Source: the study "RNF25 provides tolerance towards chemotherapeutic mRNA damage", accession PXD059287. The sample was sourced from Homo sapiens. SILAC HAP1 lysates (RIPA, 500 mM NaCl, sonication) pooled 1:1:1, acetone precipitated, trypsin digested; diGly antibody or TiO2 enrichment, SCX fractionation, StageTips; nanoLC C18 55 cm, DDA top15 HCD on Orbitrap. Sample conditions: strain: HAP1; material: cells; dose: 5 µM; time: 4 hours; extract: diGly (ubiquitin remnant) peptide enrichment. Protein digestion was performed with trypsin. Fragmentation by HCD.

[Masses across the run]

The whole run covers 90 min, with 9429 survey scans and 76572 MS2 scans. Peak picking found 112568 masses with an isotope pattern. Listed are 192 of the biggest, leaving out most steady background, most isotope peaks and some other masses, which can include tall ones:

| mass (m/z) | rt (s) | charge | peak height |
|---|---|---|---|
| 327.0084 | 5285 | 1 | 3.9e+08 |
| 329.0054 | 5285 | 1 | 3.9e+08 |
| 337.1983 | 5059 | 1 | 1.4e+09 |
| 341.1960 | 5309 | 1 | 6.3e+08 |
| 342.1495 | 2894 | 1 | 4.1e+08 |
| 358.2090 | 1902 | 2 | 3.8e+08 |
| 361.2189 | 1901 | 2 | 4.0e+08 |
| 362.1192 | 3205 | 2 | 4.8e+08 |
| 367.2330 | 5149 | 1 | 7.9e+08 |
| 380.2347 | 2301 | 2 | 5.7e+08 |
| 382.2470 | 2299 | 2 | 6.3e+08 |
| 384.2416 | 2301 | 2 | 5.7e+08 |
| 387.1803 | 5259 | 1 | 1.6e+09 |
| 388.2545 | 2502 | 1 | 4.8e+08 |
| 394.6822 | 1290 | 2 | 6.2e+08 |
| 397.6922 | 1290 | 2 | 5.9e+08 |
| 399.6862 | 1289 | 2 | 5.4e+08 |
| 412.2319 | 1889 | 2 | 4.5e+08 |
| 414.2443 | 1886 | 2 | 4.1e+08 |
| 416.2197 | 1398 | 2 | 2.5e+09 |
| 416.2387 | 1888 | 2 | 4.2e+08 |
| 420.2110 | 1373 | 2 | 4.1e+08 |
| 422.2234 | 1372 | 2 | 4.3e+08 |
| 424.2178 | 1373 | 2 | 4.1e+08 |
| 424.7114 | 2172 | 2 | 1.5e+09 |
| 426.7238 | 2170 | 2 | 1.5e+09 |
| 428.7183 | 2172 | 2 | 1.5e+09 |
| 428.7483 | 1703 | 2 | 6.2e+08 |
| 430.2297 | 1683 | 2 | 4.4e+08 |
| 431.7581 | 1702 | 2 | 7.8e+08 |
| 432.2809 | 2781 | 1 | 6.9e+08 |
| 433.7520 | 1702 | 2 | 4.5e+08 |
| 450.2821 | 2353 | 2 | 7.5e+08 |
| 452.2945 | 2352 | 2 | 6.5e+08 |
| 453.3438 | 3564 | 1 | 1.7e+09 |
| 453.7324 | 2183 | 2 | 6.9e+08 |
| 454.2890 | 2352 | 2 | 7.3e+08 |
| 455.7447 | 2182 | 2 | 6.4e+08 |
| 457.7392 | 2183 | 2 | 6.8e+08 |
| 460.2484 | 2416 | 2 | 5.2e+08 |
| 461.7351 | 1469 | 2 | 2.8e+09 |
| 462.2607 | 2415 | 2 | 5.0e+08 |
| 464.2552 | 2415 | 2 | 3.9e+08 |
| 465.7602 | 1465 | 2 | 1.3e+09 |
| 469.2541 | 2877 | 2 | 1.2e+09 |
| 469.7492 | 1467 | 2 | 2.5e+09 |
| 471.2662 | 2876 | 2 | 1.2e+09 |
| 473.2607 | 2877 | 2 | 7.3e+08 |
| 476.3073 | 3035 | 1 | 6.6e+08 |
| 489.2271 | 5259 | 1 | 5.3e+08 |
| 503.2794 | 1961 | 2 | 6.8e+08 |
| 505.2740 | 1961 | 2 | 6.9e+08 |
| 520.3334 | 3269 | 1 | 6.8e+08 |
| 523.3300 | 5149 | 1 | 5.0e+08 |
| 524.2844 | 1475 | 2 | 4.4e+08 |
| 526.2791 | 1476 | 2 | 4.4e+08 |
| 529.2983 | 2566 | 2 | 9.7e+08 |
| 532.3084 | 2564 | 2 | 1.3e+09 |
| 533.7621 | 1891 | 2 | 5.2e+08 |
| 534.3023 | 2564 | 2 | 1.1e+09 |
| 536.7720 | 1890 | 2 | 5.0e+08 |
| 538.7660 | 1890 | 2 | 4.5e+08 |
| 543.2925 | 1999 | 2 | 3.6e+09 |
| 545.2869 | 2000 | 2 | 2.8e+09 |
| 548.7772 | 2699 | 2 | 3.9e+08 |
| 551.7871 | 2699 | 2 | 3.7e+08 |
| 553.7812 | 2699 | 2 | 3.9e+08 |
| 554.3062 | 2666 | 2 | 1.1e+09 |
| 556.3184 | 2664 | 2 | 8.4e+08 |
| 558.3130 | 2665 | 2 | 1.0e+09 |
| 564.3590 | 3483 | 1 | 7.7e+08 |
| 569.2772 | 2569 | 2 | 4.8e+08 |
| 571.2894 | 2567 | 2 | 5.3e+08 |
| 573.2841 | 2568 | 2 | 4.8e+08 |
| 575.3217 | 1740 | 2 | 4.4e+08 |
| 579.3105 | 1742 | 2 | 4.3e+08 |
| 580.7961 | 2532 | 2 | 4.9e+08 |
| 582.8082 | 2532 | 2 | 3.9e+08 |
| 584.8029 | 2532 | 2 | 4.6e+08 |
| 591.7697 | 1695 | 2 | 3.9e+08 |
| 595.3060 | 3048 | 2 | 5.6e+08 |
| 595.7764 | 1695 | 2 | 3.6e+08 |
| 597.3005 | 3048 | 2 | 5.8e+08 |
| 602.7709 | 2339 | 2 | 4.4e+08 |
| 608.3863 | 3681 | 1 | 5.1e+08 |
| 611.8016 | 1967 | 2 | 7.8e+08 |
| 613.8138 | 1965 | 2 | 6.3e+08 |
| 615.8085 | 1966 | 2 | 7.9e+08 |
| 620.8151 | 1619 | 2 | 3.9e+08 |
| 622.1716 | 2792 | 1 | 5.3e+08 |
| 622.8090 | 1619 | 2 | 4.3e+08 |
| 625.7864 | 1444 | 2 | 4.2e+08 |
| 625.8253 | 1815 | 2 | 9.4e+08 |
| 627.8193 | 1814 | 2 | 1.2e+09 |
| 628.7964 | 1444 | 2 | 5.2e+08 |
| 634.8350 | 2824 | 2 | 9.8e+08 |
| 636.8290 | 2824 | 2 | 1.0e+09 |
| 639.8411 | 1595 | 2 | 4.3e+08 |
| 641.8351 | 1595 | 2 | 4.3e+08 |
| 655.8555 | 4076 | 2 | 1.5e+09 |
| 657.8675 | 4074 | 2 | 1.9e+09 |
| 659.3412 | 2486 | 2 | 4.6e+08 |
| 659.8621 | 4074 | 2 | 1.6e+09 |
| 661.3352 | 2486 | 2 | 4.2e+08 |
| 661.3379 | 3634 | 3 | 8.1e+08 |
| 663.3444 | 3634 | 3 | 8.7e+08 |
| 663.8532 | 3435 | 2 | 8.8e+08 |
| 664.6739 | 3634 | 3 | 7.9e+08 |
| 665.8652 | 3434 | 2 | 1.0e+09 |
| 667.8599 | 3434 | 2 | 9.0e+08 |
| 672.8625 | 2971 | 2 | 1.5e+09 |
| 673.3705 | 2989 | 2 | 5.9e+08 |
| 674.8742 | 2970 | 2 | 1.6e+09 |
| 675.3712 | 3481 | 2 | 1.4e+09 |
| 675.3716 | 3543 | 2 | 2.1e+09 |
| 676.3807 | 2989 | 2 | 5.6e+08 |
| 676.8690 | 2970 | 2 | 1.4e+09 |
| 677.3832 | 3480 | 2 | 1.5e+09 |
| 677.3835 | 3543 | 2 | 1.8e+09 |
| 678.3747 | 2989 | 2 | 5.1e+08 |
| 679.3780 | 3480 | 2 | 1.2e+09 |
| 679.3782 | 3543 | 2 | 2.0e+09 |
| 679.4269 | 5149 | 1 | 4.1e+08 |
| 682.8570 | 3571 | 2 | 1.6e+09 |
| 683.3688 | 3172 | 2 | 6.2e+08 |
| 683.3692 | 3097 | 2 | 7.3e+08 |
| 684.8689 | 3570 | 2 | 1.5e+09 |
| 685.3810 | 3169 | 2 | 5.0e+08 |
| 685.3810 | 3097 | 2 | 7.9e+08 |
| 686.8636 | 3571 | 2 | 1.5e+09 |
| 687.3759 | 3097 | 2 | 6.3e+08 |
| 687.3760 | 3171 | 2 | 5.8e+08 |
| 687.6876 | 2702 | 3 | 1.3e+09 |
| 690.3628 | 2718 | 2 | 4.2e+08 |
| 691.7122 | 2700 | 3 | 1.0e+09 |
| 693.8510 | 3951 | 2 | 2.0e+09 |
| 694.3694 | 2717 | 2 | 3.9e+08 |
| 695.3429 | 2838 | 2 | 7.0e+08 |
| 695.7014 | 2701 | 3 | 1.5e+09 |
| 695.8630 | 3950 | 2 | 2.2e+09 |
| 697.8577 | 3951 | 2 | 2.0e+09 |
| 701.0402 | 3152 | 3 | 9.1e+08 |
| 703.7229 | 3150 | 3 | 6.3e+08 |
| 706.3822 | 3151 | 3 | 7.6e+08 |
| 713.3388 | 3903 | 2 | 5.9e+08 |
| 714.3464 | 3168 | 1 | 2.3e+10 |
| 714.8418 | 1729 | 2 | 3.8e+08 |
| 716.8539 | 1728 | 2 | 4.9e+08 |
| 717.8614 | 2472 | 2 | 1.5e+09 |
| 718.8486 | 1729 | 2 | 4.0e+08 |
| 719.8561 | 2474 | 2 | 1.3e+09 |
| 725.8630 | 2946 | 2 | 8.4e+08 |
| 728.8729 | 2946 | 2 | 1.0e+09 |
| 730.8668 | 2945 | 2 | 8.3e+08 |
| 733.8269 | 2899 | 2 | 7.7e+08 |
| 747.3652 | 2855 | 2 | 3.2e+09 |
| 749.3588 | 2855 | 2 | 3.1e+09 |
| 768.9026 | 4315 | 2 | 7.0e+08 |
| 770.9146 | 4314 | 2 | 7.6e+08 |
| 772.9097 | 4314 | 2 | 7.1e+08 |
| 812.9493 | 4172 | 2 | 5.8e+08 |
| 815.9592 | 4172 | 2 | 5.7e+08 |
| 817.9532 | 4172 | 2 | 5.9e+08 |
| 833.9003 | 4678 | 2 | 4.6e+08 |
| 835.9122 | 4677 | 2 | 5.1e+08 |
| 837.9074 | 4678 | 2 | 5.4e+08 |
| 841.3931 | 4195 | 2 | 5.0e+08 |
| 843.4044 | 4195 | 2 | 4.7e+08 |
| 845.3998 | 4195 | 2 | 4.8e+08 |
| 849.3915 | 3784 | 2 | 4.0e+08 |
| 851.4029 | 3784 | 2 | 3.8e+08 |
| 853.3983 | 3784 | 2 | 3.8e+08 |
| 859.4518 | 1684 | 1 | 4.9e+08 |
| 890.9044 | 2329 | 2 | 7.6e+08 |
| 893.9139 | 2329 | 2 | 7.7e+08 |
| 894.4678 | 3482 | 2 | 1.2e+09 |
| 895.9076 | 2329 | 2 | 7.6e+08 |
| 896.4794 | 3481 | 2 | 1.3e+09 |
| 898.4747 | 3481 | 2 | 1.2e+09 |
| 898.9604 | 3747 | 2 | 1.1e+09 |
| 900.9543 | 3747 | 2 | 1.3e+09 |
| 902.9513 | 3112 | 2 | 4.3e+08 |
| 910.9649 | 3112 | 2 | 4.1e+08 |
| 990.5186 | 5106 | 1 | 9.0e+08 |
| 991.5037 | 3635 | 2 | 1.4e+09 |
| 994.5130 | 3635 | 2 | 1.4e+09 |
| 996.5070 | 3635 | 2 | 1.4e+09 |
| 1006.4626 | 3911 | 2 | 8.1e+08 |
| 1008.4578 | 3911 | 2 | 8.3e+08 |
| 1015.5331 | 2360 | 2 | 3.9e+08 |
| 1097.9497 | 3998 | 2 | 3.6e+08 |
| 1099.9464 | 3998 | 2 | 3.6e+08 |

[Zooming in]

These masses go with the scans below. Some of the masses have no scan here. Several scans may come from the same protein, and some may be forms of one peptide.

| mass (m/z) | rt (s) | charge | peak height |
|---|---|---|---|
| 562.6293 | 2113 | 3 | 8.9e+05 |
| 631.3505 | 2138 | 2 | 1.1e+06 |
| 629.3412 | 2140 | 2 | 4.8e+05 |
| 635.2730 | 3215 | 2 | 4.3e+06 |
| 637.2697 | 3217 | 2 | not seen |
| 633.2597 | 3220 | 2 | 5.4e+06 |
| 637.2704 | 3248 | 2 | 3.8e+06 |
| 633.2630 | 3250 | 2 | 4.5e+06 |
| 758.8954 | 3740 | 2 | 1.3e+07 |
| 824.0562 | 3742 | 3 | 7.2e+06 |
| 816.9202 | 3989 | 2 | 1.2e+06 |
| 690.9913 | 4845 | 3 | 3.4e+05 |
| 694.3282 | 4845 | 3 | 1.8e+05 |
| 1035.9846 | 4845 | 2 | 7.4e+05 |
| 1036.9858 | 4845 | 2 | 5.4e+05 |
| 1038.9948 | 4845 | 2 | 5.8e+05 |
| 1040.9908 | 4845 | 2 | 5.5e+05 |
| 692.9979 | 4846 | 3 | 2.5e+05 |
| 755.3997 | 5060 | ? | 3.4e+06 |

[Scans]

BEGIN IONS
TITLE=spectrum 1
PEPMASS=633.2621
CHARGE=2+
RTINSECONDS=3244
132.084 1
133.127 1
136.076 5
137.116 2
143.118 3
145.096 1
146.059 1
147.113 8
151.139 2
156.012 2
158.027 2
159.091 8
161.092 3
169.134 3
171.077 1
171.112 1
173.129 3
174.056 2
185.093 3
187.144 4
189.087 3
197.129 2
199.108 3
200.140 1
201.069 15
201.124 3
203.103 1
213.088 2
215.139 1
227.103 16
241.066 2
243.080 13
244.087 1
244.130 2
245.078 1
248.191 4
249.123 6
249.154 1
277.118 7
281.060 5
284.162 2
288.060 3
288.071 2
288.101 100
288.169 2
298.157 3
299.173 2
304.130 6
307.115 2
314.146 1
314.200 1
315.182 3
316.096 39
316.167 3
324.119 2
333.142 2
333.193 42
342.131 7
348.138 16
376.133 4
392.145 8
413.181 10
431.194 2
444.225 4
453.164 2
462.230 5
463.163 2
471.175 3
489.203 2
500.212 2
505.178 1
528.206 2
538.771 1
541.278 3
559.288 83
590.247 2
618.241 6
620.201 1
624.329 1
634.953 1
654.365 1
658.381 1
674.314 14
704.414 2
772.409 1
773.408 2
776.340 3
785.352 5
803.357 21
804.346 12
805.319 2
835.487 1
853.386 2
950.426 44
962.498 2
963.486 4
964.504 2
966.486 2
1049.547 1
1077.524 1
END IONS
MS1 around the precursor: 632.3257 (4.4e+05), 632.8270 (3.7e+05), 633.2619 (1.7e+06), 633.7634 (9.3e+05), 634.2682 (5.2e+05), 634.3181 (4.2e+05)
Best match: SC[+125.0477]FEDPEWK (prob. 0.90)
Source protein: Myb-binding protein 1A (MYBBP1A, Q9BQG0)
Peak assignments:
ion	m/z
y1	147.113
Imm-W	159.091
int(DP-CO)	185.093
int(PE-CO)	199.108
int(DP)	213.088
int(PE)	227.103
int(ED)	245.078
int(FE-CO)	249.123
int(FE)	277.118
a2	288.101
y2-H2O	315.182
b2	316.096
y2-NH3	316.167
int(EDP-H2O)	324.119
y2	333.193
int(EDP)	342.131
int(C[+125.0477]F-CO)	348.138
int(C[+125.0477]F)	376.133
int(FED)	392.145
int(PEW)	413.181
y3-H2O	444.225
y3	462.230
b3	463.163
int(EDPE)	471.175
int(C[+125.0477]FE)	505.178
int(DPEW)	528.206
y4-H2O	541.278
y4	559.288
int(C[+125.0477]FED)	620.201
y5	674.314
y6-H2O	785.352
y6	803.357
y7	950.426

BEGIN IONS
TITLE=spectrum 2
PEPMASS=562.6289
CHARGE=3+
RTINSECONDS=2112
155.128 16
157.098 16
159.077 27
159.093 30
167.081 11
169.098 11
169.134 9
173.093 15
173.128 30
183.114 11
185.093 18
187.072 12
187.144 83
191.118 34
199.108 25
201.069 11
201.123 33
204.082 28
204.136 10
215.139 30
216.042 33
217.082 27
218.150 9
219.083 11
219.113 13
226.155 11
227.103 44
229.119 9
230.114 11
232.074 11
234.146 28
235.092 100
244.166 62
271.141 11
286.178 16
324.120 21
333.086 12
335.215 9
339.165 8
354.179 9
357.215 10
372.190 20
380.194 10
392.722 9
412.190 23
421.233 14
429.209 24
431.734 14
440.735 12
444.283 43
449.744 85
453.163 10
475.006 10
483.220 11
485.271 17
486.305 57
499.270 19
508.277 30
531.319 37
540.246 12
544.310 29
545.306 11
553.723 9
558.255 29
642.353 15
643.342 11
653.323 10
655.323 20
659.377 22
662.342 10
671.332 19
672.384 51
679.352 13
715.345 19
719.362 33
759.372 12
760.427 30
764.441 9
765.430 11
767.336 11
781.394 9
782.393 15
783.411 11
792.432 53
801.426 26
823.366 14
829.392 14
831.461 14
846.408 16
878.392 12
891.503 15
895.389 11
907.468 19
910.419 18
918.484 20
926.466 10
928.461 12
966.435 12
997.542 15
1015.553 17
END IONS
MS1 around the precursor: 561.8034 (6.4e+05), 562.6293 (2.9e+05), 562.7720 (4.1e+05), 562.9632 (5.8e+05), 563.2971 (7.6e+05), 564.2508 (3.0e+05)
Best match: DAK[GG]EIPSATQSPISK (prob. 0.99)
Source protein: Myb-binding protein 1A (MYBBP1A, Q9BQG0)
Peak assignments:
ion	m/z
a2	159.077
b2	187.072
y2	234.146
b3-NH3	412.190
b3	429.209
y4	444.283
int(K[GG]EI)	485.271
y10-H2O++	499.270
y10++	508.277
y5	531.319
b4-H2O	540.246
b4	558.255
y6-NH3	642.353
a5	643.342
b5-H2O	653.323
y6	659.377
b5	671.332
y7	760.427
y8	831.461
y9	918.484
b8	926.466
y10-H2O	997.542
y10	1015.553

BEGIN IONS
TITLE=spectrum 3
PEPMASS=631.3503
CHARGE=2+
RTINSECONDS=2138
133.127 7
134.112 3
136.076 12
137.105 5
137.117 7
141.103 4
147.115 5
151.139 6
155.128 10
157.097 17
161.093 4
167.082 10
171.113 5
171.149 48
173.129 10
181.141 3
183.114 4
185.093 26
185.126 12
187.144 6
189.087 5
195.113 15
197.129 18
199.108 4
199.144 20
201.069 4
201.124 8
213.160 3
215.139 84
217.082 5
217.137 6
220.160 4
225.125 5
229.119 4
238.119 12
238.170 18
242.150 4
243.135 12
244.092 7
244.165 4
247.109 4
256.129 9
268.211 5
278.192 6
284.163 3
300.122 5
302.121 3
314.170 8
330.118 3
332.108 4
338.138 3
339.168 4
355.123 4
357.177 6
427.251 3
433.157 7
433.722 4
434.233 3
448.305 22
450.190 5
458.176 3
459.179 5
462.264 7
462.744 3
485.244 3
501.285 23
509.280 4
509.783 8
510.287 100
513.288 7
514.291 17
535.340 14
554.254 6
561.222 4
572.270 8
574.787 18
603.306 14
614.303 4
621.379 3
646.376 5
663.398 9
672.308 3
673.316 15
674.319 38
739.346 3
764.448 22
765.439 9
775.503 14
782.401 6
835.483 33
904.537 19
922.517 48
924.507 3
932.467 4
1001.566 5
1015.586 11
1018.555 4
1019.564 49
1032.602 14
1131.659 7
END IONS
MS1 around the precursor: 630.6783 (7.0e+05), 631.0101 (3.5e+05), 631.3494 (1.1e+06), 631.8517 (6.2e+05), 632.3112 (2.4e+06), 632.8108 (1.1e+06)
Best match: EIPSATQSPISK[Label:2H(4)] (prob. 0.99)
Source protein: Myb-binding protein 1A (MYBBP1A, Q9BQG0)
Peak assignments:
ion	m/z
y1-H2O	133.127
y1-NH3	134.112
y1	151.139
int(PS-CO)	157.097
int(PS-H2O)	167.082
int(IS-CO)	173.129
int(IS-H2O)	183.114
int(PS)	185.093
int(IS)	201.124
a2	215.139
y2-H2O	220.160
b2-H2O	225.125
int(PSA-H2O)	238.119
y2	238.170
b2	243.135
int(PSA)	256.129
int(PSAT)	357.177
y4	448.305
y10-H2O++	501.285
y10++	510.287
y5	535.340
int(PSATQS)	572.270
y6-NH3	646.376
y6	663.398
y7	764.448
y8	835.483
y9	922.517
y10-H2O	1001.566
y10	1019.564

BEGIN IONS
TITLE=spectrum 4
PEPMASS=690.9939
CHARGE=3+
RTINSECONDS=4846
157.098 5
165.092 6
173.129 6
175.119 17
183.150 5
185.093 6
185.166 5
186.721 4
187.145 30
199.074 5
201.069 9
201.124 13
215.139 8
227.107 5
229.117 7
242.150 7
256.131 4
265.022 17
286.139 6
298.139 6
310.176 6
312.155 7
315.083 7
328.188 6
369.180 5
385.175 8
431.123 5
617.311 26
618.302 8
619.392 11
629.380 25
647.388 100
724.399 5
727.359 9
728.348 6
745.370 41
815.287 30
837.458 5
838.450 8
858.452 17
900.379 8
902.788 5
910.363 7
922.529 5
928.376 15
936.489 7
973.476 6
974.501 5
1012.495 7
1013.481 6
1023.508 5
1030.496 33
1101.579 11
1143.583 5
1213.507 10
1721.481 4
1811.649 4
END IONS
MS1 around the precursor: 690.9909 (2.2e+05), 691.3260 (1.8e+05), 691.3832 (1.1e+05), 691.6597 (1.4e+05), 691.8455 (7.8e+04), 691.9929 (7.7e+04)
Best match: SPAESC[+125.0477]DLLGDIQTC[+125.0477]IR (prob. 0.90)
Source protein: Myb-binding protein 1A (MYBBP1A, Q9BQG0)
Peak assignments:
ion	m/z
a2	157.098
y1	175.119
b2	185.093
b3	256.131
int(LGD)	286.139
int(PAE)	298.139
b4	385.175
int(SC[+125.0477]D)	431.123
y4	617.311
y5-H2O	727.359
y5-NH3	728.348
y5	745.370
b7	815.287
y6	858.452
a8	900.379
b8-H2O	910.363
b8	928.376
y7	973.476
y8-H2O	1012.495
y8-NH3	1013.481
y8	1030.496
y9	1143.583
b11	1213.507

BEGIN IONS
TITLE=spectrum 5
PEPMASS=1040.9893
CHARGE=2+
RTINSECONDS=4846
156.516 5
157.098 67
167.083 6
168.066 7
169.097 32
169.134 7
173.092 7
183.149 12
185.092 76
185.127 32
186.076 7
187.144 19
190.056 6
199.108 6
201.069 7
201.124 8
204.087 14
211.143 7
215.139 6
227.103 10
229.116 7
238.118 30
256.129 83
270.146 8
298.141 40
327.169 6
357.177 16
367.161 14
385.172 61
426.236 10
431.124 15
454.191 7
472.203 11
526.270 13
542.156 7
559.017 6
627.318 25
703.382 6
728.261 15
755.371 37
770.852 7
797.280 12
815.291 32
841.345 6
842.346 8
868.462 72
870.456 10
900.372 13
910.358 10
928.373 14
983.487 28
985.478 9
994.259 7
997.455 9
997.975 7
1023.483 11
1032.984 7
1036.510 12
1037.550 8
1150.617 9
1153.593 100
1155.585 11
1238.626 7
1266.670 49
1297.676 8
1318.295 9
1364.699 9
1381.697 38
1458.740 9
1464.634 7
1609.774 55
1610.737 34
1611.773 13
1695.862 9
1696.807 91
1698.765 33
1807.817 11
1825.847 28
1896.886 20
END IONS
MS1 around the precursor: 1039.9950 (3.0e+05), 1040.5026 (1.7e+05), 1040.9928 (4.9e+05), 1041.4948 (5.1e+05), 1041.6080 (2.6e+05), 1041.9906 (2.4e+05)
Relative to scan 4, this peptide measures about 10.00 Da heavier. The peaks in common include that scan's b2, b3, b4, b7 and b8. Moved by the same mass: that scan's y1 to 185.127, y4 to 627.318, y5 to 755.371, y6 to 868.462, y7 to 983.487.
Best match: SPAESC[+125.0477]DLLGDIQTC[+125.0477]IR[+10.0083] (prob. 0.90)
Source protein: Myb-binding protein 1A (MYBBP1A, Q9BQG0)
Peak assignments:
ion	m/z
a2	157.098
b2-H2O	167.083
int(PA)	169.097
b2	185.092
y1	185.127
b3-H2O	238.118
b3	256.129
int(PAE)	298.141
a4	357.177
b4-H2O	367.161
b4	385.172
int(SC[+125.0477]D)	431.124
b5-H2O	454.191
b5	472.203
y3	526.270
y4	627.318
int(PAESC[+125.0477]D)	728.261
y5	755.371
b7-H2O	797.280
b7	815.291
y6	868.462
a8	900.372
b8-H2O	910.358
b8	928.373
y7	983.487
y16++	997.455
y8-NH3	1023.483
y9	1153.593
y10	1266.670
y11-NH3	1364.699
y11	1381.697
y12	1609.774
y13	1696.807
y14-H2O	1807.817
y14	1825.847
y15	1896.886

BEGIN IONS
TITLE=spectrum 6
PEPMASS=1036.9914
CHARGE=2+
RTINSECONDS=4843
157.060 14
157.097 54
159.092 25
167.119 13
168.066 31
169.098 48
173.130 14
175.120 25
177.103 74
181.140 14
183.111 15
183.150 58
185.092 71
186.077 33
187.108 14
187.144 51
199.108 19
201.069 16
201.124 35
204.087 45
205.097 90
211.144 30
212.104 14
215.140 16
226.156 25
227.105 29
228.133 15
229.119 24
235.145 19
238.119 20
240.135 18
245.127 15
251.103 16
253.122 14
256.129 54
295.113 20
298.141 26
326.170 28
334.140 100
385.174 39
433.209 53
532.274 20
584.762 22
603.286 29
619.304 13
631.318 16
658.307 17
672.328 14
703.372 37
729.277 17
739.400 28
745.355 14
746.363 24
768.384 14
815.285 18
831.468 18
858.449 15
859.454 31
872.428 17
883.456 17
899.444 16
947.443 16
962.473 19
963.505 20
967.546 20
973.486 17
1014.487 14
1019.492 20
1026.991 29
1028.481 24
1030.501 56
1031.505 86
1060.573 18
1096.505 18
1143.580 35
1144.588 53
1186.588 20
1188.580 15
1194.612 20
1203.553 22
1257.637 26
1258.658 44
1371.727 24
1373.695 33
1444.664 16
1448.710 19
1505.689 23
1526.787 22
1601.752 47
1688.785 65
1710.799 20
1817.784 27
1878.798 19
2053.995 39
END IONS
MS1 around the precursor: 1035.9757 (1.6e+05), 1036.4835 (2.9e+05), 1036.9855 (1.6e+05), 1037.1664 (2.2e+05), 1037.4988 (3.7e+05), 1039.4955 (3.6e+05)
Best match: SPAESC[+125.0477]DLLGDIQTC[+125.0477]IR with an M+2 precursor (prob. 0.90)
Source protein: Myb-binding protein 1A (MYBBP1A, Q9BQG0)
Peak assignments:
ion	m/z
a2	157.097
y1	175.120
b2	185.092
a3	228.133
b3-H2O	238.119
b3	256.129
b4	385.174
y5	745.355
y5 M+1	746.363
b7	815.285
y6	858.449
y6 M+1	859.454
y7	973.486
p-H2O++	1026.991
y8	1030.501
y8 M+1	1031.505
y9	1143.580
y9 M+1	1144.588
b16-H2O	1878.798

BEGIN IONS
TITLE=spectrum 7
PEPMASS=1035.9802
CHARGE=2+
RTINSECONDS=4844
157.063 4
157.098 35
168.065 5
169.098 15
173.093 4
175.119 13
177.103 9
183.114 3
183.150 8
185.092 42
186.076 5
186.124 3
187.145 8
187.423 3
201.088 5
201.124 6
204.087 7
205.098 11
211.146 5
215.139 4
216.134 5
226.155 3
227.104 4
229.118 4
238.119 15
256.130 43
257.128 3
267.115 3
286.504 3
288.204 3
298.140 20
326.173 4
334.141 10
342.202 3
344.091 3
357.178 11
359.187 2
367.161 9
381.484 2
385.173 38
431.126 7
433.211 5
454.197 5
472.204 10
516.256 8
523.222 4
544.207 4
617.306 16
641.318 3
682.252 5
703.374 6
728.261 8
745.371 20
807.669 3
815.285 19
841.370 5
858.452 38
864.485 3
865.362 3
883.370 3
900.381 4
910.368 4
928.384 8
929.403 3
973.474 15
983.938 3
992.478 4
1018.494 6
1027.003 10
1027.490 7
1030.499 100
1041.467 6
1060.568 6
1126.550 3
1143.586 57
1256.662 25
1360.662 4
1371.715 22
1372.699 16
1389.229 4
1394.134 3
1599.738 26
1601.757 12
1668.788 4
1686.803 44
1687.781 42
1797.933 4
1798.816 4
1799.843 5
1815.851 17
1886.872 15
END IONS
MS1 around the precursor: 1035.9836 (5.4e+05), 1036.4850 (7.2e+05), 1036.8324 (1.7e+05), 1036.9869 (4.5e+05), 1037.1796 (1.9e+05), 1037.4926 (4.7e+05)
Same neutral mass as scan 4, in a different charge state and at about the same time. Recurring here: that scan's b8, y1, y4, y5, y6, y7, y8 and y9.
Best match: SPAESC[+125.0477]DLLGDIQTC[+125.0477]IR (prob. 0.90)
Source protein: Myb-binding protein 1A (MYBBP1A, Q9BQG0)
Peak assignments:
ion	m/z
a2	157.098
int(PA)	169.098
int(AE-CO)	173.093
y1	175.119
b2	185.092
int(AE)	201.088
int(DL-CO)	201.124
int(DL)	229.118
b3-H2O	238.119
b3	256.130
y2	288.204
int(PAE)	298.140
int(DLL)	342.202
int(C[+125.0477]D)	344.091
a4	357.178
b4-H2O	367.161
b4	385.173
int(SC[+125.0477]D)	431.126
b5-H2O	454.197
b5	472.204
y3	516.256
int(SC[+125.0477]DL)	544.207
y4	617.306
b6-H2O	682.252
int(PAESC[+125.0477]D)	728.261
y5	745.371
b7	815.285
y6	858.452
a8	900.381
b8-H2O	910.368
b8	928.384
y7	973.474
y16-NH3++	983.938
y16++	992.478
y8	1030.499
b9	1041.467
y9-NH3	1126.550
y9	1143.586
y10	1256.662
y11	1371.715
y12	1599.738
y13-H2O	1668.788
y13	1686.803
y14-NH3	1798.816
y14	1815.851
y15	1886.872

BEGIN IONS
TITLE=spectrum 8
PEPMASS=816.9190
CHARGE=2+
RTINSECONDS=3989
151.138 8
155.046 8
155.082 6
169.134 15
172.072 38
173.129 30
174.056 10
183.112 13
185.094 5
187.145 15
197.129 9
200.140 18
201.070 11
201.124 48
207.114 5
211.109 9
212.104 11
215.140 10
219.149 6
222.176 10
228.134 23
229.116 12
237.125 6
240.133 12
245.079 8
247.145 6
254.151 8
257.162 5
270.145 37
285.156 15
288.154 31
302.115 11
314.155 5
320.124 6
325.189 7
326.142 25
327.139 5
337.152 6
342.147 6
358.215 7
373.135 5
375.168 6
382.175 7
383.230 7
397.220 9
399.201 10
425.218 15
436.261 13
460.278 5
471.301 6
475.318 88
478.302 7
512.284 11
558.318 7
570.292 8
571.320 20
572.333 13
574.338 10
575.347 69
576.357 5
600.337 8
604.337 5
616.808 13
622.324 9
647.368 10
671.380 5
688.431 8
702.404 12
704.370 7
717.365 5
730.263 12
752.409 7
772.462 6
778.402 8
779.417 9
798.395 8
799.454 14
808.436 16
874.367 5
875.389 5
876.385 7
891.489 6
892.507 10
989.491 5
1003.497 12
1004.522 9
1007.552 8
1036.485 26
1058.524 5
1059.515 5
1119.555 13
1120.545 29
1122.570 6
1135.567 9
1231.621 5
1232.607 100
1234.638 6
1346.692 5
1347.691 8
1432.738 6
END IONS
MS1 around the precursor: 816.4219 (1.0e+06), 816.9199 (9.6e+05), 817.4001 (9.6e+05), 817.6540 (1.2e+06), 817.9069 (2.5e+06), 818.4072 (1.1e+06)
Best match: SLSLPVC[+125.0477]SVADSAPR[+6.0201] (prob. 0.90)
Source protein: F-box/LRR-repeat protein 18 (FBXL18, Q96ME1)
Peak assignments:
ion	m/z
a2	173.129
b2-H2O	183.112
b2	201.124
b3-H2O	270.145
b3	288.154
b4-H2O	383.230
y4	436.261
y11++	616.808
y6	622.324
y7-NH3	704.370
y8	808.436
y9	1036.485
y10	1135.567
y11	1232.607
y13	1432.738

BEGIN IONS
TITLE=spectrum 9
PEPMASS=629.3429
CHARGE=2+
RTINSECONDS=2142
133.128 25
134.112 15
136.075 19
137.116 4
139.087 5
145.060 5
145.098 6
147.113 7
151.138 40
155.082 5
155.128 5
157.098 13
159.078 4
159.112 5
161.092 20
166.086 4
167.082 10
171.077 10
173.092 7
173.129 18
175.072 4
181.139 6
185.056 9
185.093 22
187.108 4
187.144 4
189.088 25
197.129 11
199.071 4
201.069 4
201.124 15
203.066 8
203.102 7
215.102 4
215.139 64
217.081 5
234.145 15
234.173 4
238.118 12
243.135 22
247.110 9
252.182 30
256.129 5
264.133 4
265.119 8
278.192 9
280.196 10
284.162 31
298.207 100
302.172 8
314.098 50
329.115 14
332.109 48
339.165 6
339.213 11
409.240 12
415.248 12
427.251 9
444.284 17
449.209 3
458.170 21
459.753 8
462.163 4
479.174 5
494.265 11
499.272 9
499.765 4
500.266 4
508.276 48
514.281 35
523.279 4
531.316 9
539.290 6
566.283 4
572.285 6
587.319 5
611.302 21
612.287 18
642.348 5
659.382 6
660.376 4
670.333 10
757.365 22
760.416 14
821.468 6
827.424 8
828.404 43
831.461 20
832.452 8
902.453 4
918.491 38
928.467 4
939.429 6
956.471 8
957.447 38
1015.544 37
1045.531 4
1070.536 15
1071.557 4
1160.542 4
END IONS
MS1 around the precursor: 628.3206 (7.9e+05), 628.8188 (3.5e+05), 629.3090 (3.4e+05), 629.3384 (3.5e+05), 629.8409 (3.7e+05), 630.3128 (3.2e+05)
Relative to scan 3, the neutral mass is about 4.01 Da lighter. Recurring here: that scan's b2. Moved by the same mass: scan 3's y4 to 444.284, y5 to 531.316, y7 to 760.416, y8 to 831.461, y9 to 918.491.
Best match: EIPSATQSPISK (prob. 0.99)
Source protein: Myb-binding protein 1A (MYBBP1A, Q9BQG0)
Peak assignments:
ion	m/z
y1	147.113
a2	215.139
y2	234.145
int(PSA-H2O)	238.118
b2	243.135
int(PSA)	256.129
y4	444.284
y9++	459.753
y10-H2O++	499.272
y10-NH3++	499.765
y10-NH3++ M+1	500.266
y10++	508.276
y5	531.316
y6-NH3	642.348
y7	760.416
y8	831.461
y9	918.491
y10	1015.544

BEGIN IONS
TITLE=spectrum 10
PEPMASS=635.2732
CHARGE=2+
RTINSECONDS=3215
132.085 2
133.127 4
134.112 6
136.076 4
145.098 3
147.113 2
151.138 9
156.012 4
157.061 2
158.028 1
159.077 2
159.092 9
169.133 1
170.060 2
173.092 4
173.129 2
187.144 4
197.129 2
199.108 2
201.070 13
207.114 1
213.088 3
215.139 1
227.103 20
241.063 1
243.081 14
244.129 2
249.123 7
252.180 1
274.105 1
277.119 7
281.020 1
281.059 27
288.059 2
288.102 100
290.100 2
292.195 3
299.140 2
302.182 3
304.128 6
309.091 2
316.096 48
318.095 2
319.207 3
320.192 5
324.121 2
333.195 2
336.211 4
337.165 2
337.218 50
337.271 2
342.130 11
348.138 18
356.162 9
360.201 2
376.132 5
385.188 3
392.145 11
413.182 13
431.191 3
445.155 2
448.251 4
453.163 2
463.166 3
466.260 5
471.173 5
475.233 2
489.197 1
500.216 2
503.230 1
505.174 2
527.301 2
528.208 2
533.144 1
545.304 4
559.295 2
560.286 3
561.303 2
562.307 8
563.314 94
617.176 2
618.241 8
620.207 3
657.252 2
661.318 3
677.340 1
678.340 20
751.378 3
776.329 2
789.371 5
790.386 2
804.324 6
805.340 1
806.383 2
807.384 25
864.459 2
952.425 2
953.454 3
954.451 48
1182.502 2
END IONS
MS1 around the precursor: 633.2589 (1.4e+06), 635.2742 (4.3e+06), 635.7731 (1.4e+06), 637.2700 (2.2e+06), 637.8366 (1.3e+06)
Compared with scan 1, the neutral mass is about 4.02 Da heavier. Shared peaks include that scan's b2 and b3. Shifted by that mass: that scan's y1 to 151.138, y2 to 337.218, y3 to 466.260, y4 to 563.314, y5 to 678.340.
Best match: SC[+125.0477]FEDPEWK[+4.0251] (prob. 0.90)
Source protein: Myb-binding protein 1A (MYBBP1A, Q9BQG0)
Peak assignments:
ion	m/z
y1-H2O	133.127
y1-NH3	134.112
y1	151.138
Imm-W	159.092
int(PE-CO)	199.108
int(DP)	213.088
int(PE)	227.103
int(FE-CO)	249.123
int(FE)	277.119
a2	288.102
b2	316.096
y2-H2O	319.207
y2-NH3	320.192
int(EDP-H2O)	324.121
y2	337.218
int(EDP)	342.130
int(C[+125.0477]F-CO)	348.138
int(C[+125.0477]F)	376.132
int(FED)	392.145
int(PEW)	413.182
b3-H2O	445.155
y3-H2O	448.251
b3	463.166
y3	466.260
int(EDPE)	471.173
int(FEDP)	489.197
int(C[+125.0477]FE)	505.174
int(DPEW)	528.208
y4-H2O	545.304
y4	563.314
int(C[+125.0477]FED)	620.207
y5-NH3	661.318
y5	678.340
y6-H2O	789.371
y6	807.384
y7	954.451
y8	1182.502

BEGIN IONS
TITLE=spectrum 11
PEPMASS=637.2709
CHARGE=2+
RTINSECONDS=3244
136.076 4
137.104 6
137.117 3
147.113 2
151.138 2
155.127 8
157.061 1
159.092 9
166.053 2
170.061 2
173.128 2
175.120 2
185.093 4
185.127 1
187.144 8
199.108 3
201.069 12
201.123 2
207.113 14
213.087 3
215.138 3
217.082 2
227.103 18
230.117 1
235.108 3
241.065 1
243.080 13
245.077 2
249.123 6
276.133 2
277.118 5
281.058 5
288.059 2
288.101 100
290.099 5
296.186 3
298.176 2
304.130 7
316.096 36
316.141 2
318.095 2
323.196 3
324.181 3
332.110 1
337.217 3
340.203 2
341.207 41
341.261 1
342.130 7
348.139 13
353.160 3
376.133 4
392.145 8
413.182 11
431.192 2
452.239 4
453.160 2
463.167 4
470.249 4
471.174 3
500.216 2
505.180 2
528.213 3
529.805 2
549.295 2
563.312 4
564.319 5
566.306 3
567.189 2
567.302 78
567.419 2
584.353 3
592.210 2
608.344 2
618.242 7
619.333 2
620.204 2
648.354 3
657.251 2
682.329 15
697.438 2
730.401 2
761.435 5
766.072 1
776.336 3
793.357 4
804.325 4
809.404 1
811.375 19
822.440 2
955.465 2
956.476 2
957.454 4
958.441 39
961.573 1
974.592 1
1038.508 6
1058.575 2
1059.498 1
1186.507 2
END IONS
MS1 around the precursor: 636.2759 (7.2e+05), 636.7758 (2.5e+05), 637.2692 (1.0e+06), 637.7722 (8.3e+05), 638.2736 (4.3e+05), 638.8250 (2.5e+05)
Compared with scan 1, the neutral mass is about 8.02 Da heavier. Shared peaks include scan 1's b2 and b3. Shifted by that mass: scan 1's y1 to 155.127, y2 to 341.207, y3 to 470.249, y4 to 567.302, y5 to 682.329.
Best match: SC[+125.0477]FEDPEWK[+8.0142] (prob. 0.90)
Source protein: Myb-binding protein 1A (MYBBP1A, Q9BQG0)
Peak assignments:
ion	m/z
y1-H2O	137.117
y1	155.127
Imm-W	159.092
int(DP-CO)	185.093
int(PE-CO)	199.108
int(DP)	213.087
int(ED-CO)	217.082
int(PE)	227.103
int(ED)	245.077
int(FE-CO)	249.123
int(FE)	277.118
a2	288.101
b2	316.096
y2-H2O	323.196
y2-NH3	324.181
y2	341.207
int(EDP)	342.130
int(C[+125.0477]F-CO)	348.139
int(C[+125.0477]F)	376.133
int(FED)	392.145
int(PEW)	413.182
y3-H2O	452.239
b3	463.167
y3	470.249
int(EDPE)	471.174
int(DPEW)	528.213
y4-H2O	549.295
y4	567.302
b4	592.210
int(C[+125.0477]FED)	620.204
y5	682.329
y6-H2O	793.357
y6	811.375
y7	958.441
y8	1186.507

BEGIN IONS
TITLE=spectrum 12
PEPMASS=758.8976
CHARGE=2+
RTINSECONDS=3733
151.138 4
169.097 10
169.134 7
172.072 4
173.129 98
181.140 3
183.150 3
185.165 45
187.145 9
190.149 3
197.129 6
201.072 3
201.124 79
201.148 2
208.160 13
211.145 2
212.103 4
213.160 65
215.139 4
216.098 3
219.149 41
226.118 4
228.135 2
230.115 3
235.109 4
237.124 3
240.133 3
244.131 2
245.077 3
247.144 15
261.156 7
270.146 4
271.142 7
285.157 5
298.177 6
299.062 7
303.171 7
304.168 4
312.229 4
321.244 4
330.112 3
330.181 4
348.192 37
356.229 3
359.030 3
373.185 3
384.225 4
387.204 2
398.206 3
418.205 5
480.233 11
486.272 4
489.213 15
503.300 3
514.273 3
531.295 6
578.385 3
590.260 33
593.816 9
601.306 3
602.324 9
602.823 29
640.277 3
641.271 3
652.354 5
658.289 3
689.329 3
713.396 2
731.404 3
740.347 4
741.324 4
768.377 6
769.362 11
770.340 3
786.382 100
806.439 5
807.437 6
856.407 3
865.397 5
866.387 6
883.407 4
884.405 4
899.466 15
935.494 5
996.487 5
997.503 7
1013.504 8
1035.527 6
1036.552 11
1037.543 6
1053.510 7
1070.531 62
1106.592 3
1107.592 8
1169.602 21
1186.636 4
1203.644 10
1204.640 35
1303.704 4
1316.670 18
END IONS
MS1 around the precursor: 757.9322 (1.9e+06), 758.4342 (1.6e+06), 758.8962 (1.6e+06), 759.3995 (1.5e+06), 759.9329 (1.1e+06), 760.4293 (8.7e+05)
Best match: TVFVGNLPVTC[+125.0477]NK (prob. 0.90)
Source protein: RNA-binding protein 34 (RBM34, P42696)
Peak assignments:
ion	m/z
int(PV-CO)	169.134
int(GN)	172.072
a2	173.129
int(LP-CO)	183.150
int(PV)	197.129
b2	201.124
int(LP)	211.145
int(VF-CO)	219.149
int(NL)	228.135
y2-NH3	244.131
int(VF)	247.144
y2	261.156
int(VGN)	271.142
int(GNL)	285.157
int(PVT)	298.177
int(FVG)	304.168
int(TC[+125.0477])	330.112
b3-H2O	330.181
b3	348.192
int(VGNL)	384.225
int(FVGN)	418.205
b5-H2O	486.272
y3	489.213
y4	590.260
int(PVTC[+125.0477]N)	640.277
y5	689.329
b7-H2O	713.396
b7	731.404
y6-H2O	768.377
y6-NH3	769.362
y6	786.382
y7	899.466
y8-NH3	996.487
y8	1013.504
y9-NH3	1053.510
y9	1070.531
y10	1169.602
y11	1316.670

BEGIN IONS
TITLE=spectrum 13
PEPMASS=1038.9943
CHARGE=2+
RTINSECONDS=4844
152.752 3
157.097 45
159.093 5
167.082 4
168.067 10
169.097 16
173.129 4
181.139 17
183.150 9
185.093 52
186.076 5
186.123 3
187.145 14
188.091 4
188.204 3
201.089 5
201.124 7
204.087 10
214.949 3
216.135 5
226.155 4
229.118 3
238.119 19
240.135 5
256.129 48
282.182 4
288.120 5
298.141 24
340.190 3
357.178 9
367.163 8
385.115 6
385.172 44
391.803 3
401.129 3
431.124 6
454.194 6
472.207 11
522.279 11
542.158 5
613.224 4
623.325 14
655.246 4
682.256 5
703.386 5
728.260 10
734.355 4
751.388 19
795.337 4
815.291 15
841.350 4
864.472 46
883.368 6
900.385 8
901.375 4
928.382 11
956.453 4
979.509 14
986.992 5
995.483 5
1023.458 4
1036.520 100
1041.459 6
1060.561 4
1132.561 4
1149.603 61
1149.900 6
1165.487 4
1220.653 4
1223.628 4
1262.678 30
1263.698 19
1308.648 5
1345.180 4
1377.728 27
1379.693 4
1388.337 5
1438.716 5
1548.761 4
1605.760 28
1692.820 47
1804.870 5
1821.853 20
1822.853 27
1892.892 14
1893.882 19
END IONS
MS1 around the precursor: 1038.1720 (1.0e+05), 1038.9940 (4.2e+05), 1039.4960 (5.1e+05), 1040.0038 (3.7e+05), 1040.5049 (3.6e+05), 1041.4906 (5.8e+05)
Relative to scan 4, this peptide measures about 6.01 Da heavier. The peaks in common include scan 4's b2, b3, b4, b7 and b8. Shifted by that mass: that scan's y1 to 181.139, y4 to 623.325, y5 to 751.388, y6 to 864.472, y7 to 979.509.
Best match: SPAESC[+125.0477]DLLGDIQTC[+125.0477]IR[+6.0201] (prob. 0.90)
Source protein: Myb-binding protein 1A (MYBBP1A, Q9BQG0)
Peak assignments:
ion	m/z
a2	157.097
b2-H2O	167.082
int(PA)	169.097
y1	181.139
b2	185.093
int(AE)	201.089
int(DL-CO)	201.124
int(DL)	229.118
b3-H2O	238.119
b3	256.129
int(AES)	288.120
int(PAE)	298.141
a4	357.178
b4-H2O	367.163
b4	385.172
int(SC[+125.0477]D)	431.124
b5-H2O	454.194
b5	472.207
y3	522.279
y4	623.325
b6-H2O	682.256
int(PAESC[+125.0477]D)	728.260
y5-NH3	734.355
y5	751.388
b7	815.291
y6	864.472
a8	900.385
b8	928.382
y7	979.509
y16++	995.483
b9-H2O	1023.458
y8	1036.520
b9	1041.459
y9-NH3	1132.561
y9	1149.603
y10	1262.678
y11	1377.728
y12	1605.760
y13	1692.820
y14	1821.853
y14 M+1	1822.853
y15	1892.892
y15 M+1	1893.882

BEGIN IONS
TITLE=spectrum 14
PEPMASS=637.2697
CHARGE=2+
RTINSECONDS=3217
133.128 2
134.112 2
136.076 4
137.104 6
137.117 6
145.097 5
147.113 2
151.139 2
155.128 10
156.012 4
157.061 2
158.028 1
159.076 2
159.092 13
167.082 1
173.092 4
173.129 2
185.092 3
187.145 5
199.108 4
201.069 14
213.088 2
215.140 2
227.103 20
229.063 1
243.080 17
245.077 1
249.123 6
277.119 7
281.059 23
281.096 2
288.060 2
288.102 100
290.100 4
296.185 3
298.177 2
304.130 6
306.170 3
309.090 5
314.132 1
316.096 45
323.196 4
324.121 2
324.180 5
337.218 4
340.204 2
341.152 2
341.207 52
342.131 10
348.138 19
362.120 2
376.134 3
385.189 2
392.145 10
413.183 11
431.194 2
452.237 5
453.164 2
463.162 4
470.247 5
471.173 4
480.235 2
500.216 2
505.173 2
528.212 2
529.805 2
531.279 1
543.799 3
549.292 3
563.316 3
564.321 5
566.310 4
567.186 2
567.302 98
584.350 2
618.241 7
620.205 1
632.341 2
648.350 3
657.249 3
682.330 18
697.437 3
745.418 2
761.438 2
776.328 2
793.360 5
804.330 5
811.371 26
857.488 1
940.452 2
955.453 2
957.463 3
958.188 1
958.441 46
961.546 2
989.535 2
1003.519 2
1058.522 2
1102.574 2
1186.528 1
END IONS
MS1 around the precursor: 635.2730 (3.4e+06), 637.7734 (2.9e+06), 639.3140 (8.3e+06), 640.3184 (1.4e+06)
The same precursor as scan 11 and at about the same time. The peaks in common include scan 11's b3, y1, y2, y3, y4, y5, y6 and y7.
Best match: SC[+125.0477]FEDPEWK[+8.0142] (prob. 0.90)
Source protein: Myb-binding protein 1A (MYBBP1A, Q9BQG0)
Peak assignments:
ion	m/z
y1-H2O	137.117
y1	155.128
Imm-W	159.092
int(DP-CO)	185.092
int(PE-CO)	199.108
int(DP)	213.088
int(PE)	227.103
int(ED)	245.077
int(FE-CO)	249.123
int(FE)	277.119
a2	288.102
b2	316.096
y2-H2O	323.196
int(EDP-H2O)	324.121
y2-NH3	324.180
y2	341.207
int(EDP)	342.131
int(C[+125.0477]F-CO)	348.138
int(C[+125.0477]F)	376.134
int(FED)	392.145
int(PEW)	413.183
y3-H2O	452.237
b3	463.162
y3	470.247
int(EDPE)	471.173
int(C[+125.0477]FE)	505.173
int(DPEW)	528.212
y4-H2O	549.292
y4	567.302
int(C[+125.0477]FED)	620.205
y5	682.330
y6-H2O	793.360
y6	811.371
y7	958.441

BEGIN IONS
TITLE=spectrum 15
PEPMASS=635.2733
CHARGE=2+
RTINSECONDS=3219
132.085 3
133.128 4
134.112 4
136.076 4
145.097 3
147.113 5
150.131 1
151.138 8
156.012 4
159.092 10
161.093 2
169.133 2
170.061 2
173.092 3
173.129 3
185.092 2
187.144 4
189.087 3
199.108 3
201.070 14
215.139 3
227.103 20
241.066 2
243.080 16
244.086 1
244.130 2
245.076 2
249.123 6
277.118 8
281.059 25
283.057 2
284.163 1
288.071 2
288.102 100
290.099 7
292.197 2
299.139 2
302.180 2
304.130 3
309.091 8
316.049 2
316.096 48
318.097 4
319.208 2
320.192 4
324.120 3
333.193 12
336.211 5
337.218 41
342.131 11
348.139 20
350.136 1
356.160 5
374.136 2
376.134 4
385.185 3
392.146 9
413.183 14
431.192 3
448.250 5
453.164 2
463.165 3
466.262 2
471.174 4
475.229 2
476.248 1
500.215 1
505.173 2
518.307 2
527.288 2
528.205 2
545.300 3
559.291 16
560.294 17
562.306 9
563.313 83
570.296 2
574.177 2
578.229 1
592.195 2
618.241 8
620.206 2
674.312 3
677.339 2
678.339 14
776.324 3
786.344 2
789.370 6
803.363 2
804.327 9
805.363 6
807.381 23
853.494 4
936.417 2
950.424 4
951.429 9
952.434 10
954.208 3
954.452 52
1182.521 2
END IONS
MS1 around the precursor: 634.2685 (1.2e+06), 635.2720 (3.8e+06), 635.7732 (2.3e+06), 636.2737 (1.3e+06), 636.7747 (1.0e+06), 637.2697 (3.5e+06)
The same precursor as scan 10 and at about the same time. Shared peaks include scan 10's b3, y1, y2, y3, y4, y5, y6 and y7.
Best match: SC[+125.0477]FEDPEWK[+4.0251] (prob. 0.90)
Source protein: Myb-binding protein 1A (MYBBP1A, Q9BQG0)
Peak assignments:
ion	m/z
y1-H2O	133.128
y1-NH3	134.112
y1	151.138
Imm-W	159.092
int(PE-CO)	199.108
int(PE)	227.103
int(ED)	245.076
int(FE-CO)	249.123
int(FE)	277.118
a2	288.102
b2	316.096
y2-H2O	319.208
y2-NH3	320.192
int(EDP-H2O)	324.120
y2	337.218
int(EDP)	342.131
int(C[+125.0477]F-CO)	348.139
int(FED-H2O)	374.136
int(C[+125.0477]F)	376.134
int(FED)	392.146
int(PEW)	413.183
y3-H2O	448.250
b3	463.165
y3	466.262
int(EDPE)	471.174
int(C[+125.0477]FE)	505.173
y4-H2O	545.300
y4	563.313
int(C[+125.0477]FED)	620.206
y5	678.339
y6-H2O	789.370
y6	807.381
y7	954.452

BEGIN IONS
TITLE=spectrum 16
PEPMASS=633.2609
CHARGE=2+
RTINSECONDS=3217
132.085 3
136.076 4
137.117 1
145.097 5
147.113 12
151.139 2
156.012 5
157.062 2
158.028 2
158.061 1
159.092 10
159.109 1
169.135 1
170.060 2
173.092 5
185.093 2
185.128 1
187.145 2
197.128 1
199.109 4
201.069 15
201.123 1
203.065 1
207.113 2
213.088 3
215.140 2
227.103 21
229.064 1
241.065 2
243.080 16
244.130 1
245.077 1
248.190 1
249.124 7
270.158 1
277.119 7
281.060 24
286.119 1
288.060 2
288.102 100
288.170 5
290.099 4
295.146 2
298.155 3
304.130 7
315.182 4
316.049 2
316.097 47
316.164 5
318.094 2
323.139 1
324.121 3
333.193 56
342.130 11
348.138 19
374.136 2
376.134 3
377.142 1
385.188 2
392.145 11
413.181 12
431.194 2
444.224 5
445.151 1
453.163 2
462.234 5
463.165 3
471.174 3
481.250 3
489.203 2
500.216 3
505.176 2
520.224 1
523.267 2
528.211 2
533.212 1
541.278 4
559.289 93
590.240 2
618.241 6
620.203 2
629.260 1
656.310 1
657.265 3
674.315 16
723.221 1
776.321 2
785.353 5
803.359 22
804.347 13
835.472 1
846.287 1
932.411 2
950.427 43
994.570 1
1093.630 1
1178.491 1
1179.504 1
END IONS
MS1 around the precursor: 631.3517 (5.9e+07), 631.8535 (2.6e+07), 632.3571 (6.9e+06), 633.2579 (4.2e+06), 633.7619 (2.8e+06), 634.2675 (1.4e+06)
The same precursor as scan 1 and at about the same time. Shared peaks include that scan's b3, y1, y2, y3, y4, y5, y6 and y7.
Best match: SC[+125.0477]FEDPEWK (prob. 0.90)
Source protein: Myb-binding protein 1A (MYBBP1A, Q9BQG0)
Peak assignments:
ion	m/z
y1	147.113
Imm-W	159.092
int(DP-CO)	185.093
int(PE-CO)	199.109
int(DP)	213.088
int(PE)	227.103
int(ED)	245.077
int(FE-CO)	249.124
int(FE)	277.119
a2	288.102
y2-H2O	315.182
b2	316.097
y2-NH3	316.164
int(EDP-H2O)	324.121
y2	333.193
int(EDP)	342.130
int(C[+125.0477]F-CO)	348.138
int(FED-H2O)	374.136
int(C[+125.0477]F)	376.134
int(FED)	392.145
int(PEW)	413.181
y3-H2O	444.224
b3-H2O	445.151
y3	462.234
b3	463.165
int(EDPE)	471.174
int(FEDP)	489.203
int(C[+125.0477]FE)	505.176
int(DPEW)	528.211
y4-H2O	541.278
y4	559.289
int(C[+125.0477]FED)	620.203
y5-H2O	656.310
y5	674.315
y6-H2O	785.353
y6	803.359
y7-H2O	932.411
y7	950.427
y8	1178.491
y8 M+1	1179.504

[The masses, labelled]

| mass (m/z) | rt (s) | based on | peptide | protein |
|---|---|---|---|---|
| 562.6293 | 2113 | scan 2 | DAK[GG]EIPSATQSPISK | MYBBP1A |
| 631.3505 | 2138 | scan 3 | EIPSATQSPISK[Label:2H(4)] | MYBBP1A |
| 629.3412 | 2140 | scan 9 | EIPSATQSPISK | MYBBP1A |
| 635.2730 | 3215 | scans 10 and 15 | SC[+125.0477]FEDPEWK[+4.0251] | MYBBP1A |
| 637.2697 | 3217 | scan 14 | SC[+125.0477]FEDPEWK[+8.0142] | MYBBP1A |
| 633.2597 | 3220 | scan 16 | SC[+125.0477]FEDPEWK | MYBBP1A |
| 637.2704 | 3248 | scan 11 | SC[+125.0477]FEDPEWK[+8.0142] | MYBBP1A |
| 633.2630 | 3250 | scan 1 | SC[+125.0477]FEDPEWK | MYBBP1A |
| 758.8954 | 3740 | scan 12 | TVFVGNLPVTC[+125.0477]NK | RBM34 |
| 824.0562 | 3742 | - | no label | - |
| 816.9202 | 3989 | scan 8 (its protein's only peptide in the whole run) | SLSLPVC[+125.0477]SVADSAPR[+6.0201] | FBXL18 (rests on one peptide) |
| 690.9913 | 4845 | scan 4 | SPAESC[+125.0477]DLLGDIQTC[+125.0477]IR | MYBBP1A |
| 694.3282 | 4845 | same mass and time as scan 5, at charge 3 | SPAESC[+125.0477]DLLGDIQTC[+125.0477]IR[+10.0083] | MYBBP1A |
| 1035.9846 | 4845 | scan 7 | SPAESC[+125.0477]DLLGDIQTC[+125.0477]IR | MYBBP1A |
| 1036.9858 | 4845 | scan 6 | SPAESC[+125.0477]DLLGDIQTC[+125.0477]IR with an M+2 precursor | MYBBP1A |
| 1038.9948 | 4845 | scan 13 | SPAESC[+125.0477]DLLGDIQTC[+125.0477]IR[+6.0201] | MYBBP1A |
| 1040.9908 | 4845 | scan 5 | SPAESC[+125.0477]DLLGDIQTC[+125.0477]IR[+10.0083] | MYBBP1A |
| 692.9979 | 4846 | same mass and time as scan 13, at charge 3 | SPAESC[+125.0477]DLLGDIQTC[+125.0477]IR[+6.0201] | MYBBP1A |
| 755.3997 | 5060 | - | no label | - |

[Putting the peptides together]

- Scans 1, 2, 3, 4, 5, 6, 7, 9, 10, 11, 13, 14, 15 and 16: 4 peptides of Myb-binding protein 1A (MYBBP1A, Q9BQG0). These scans cover residues 609-625, 1045-1053 and 1153-1167 of its 1328 residues.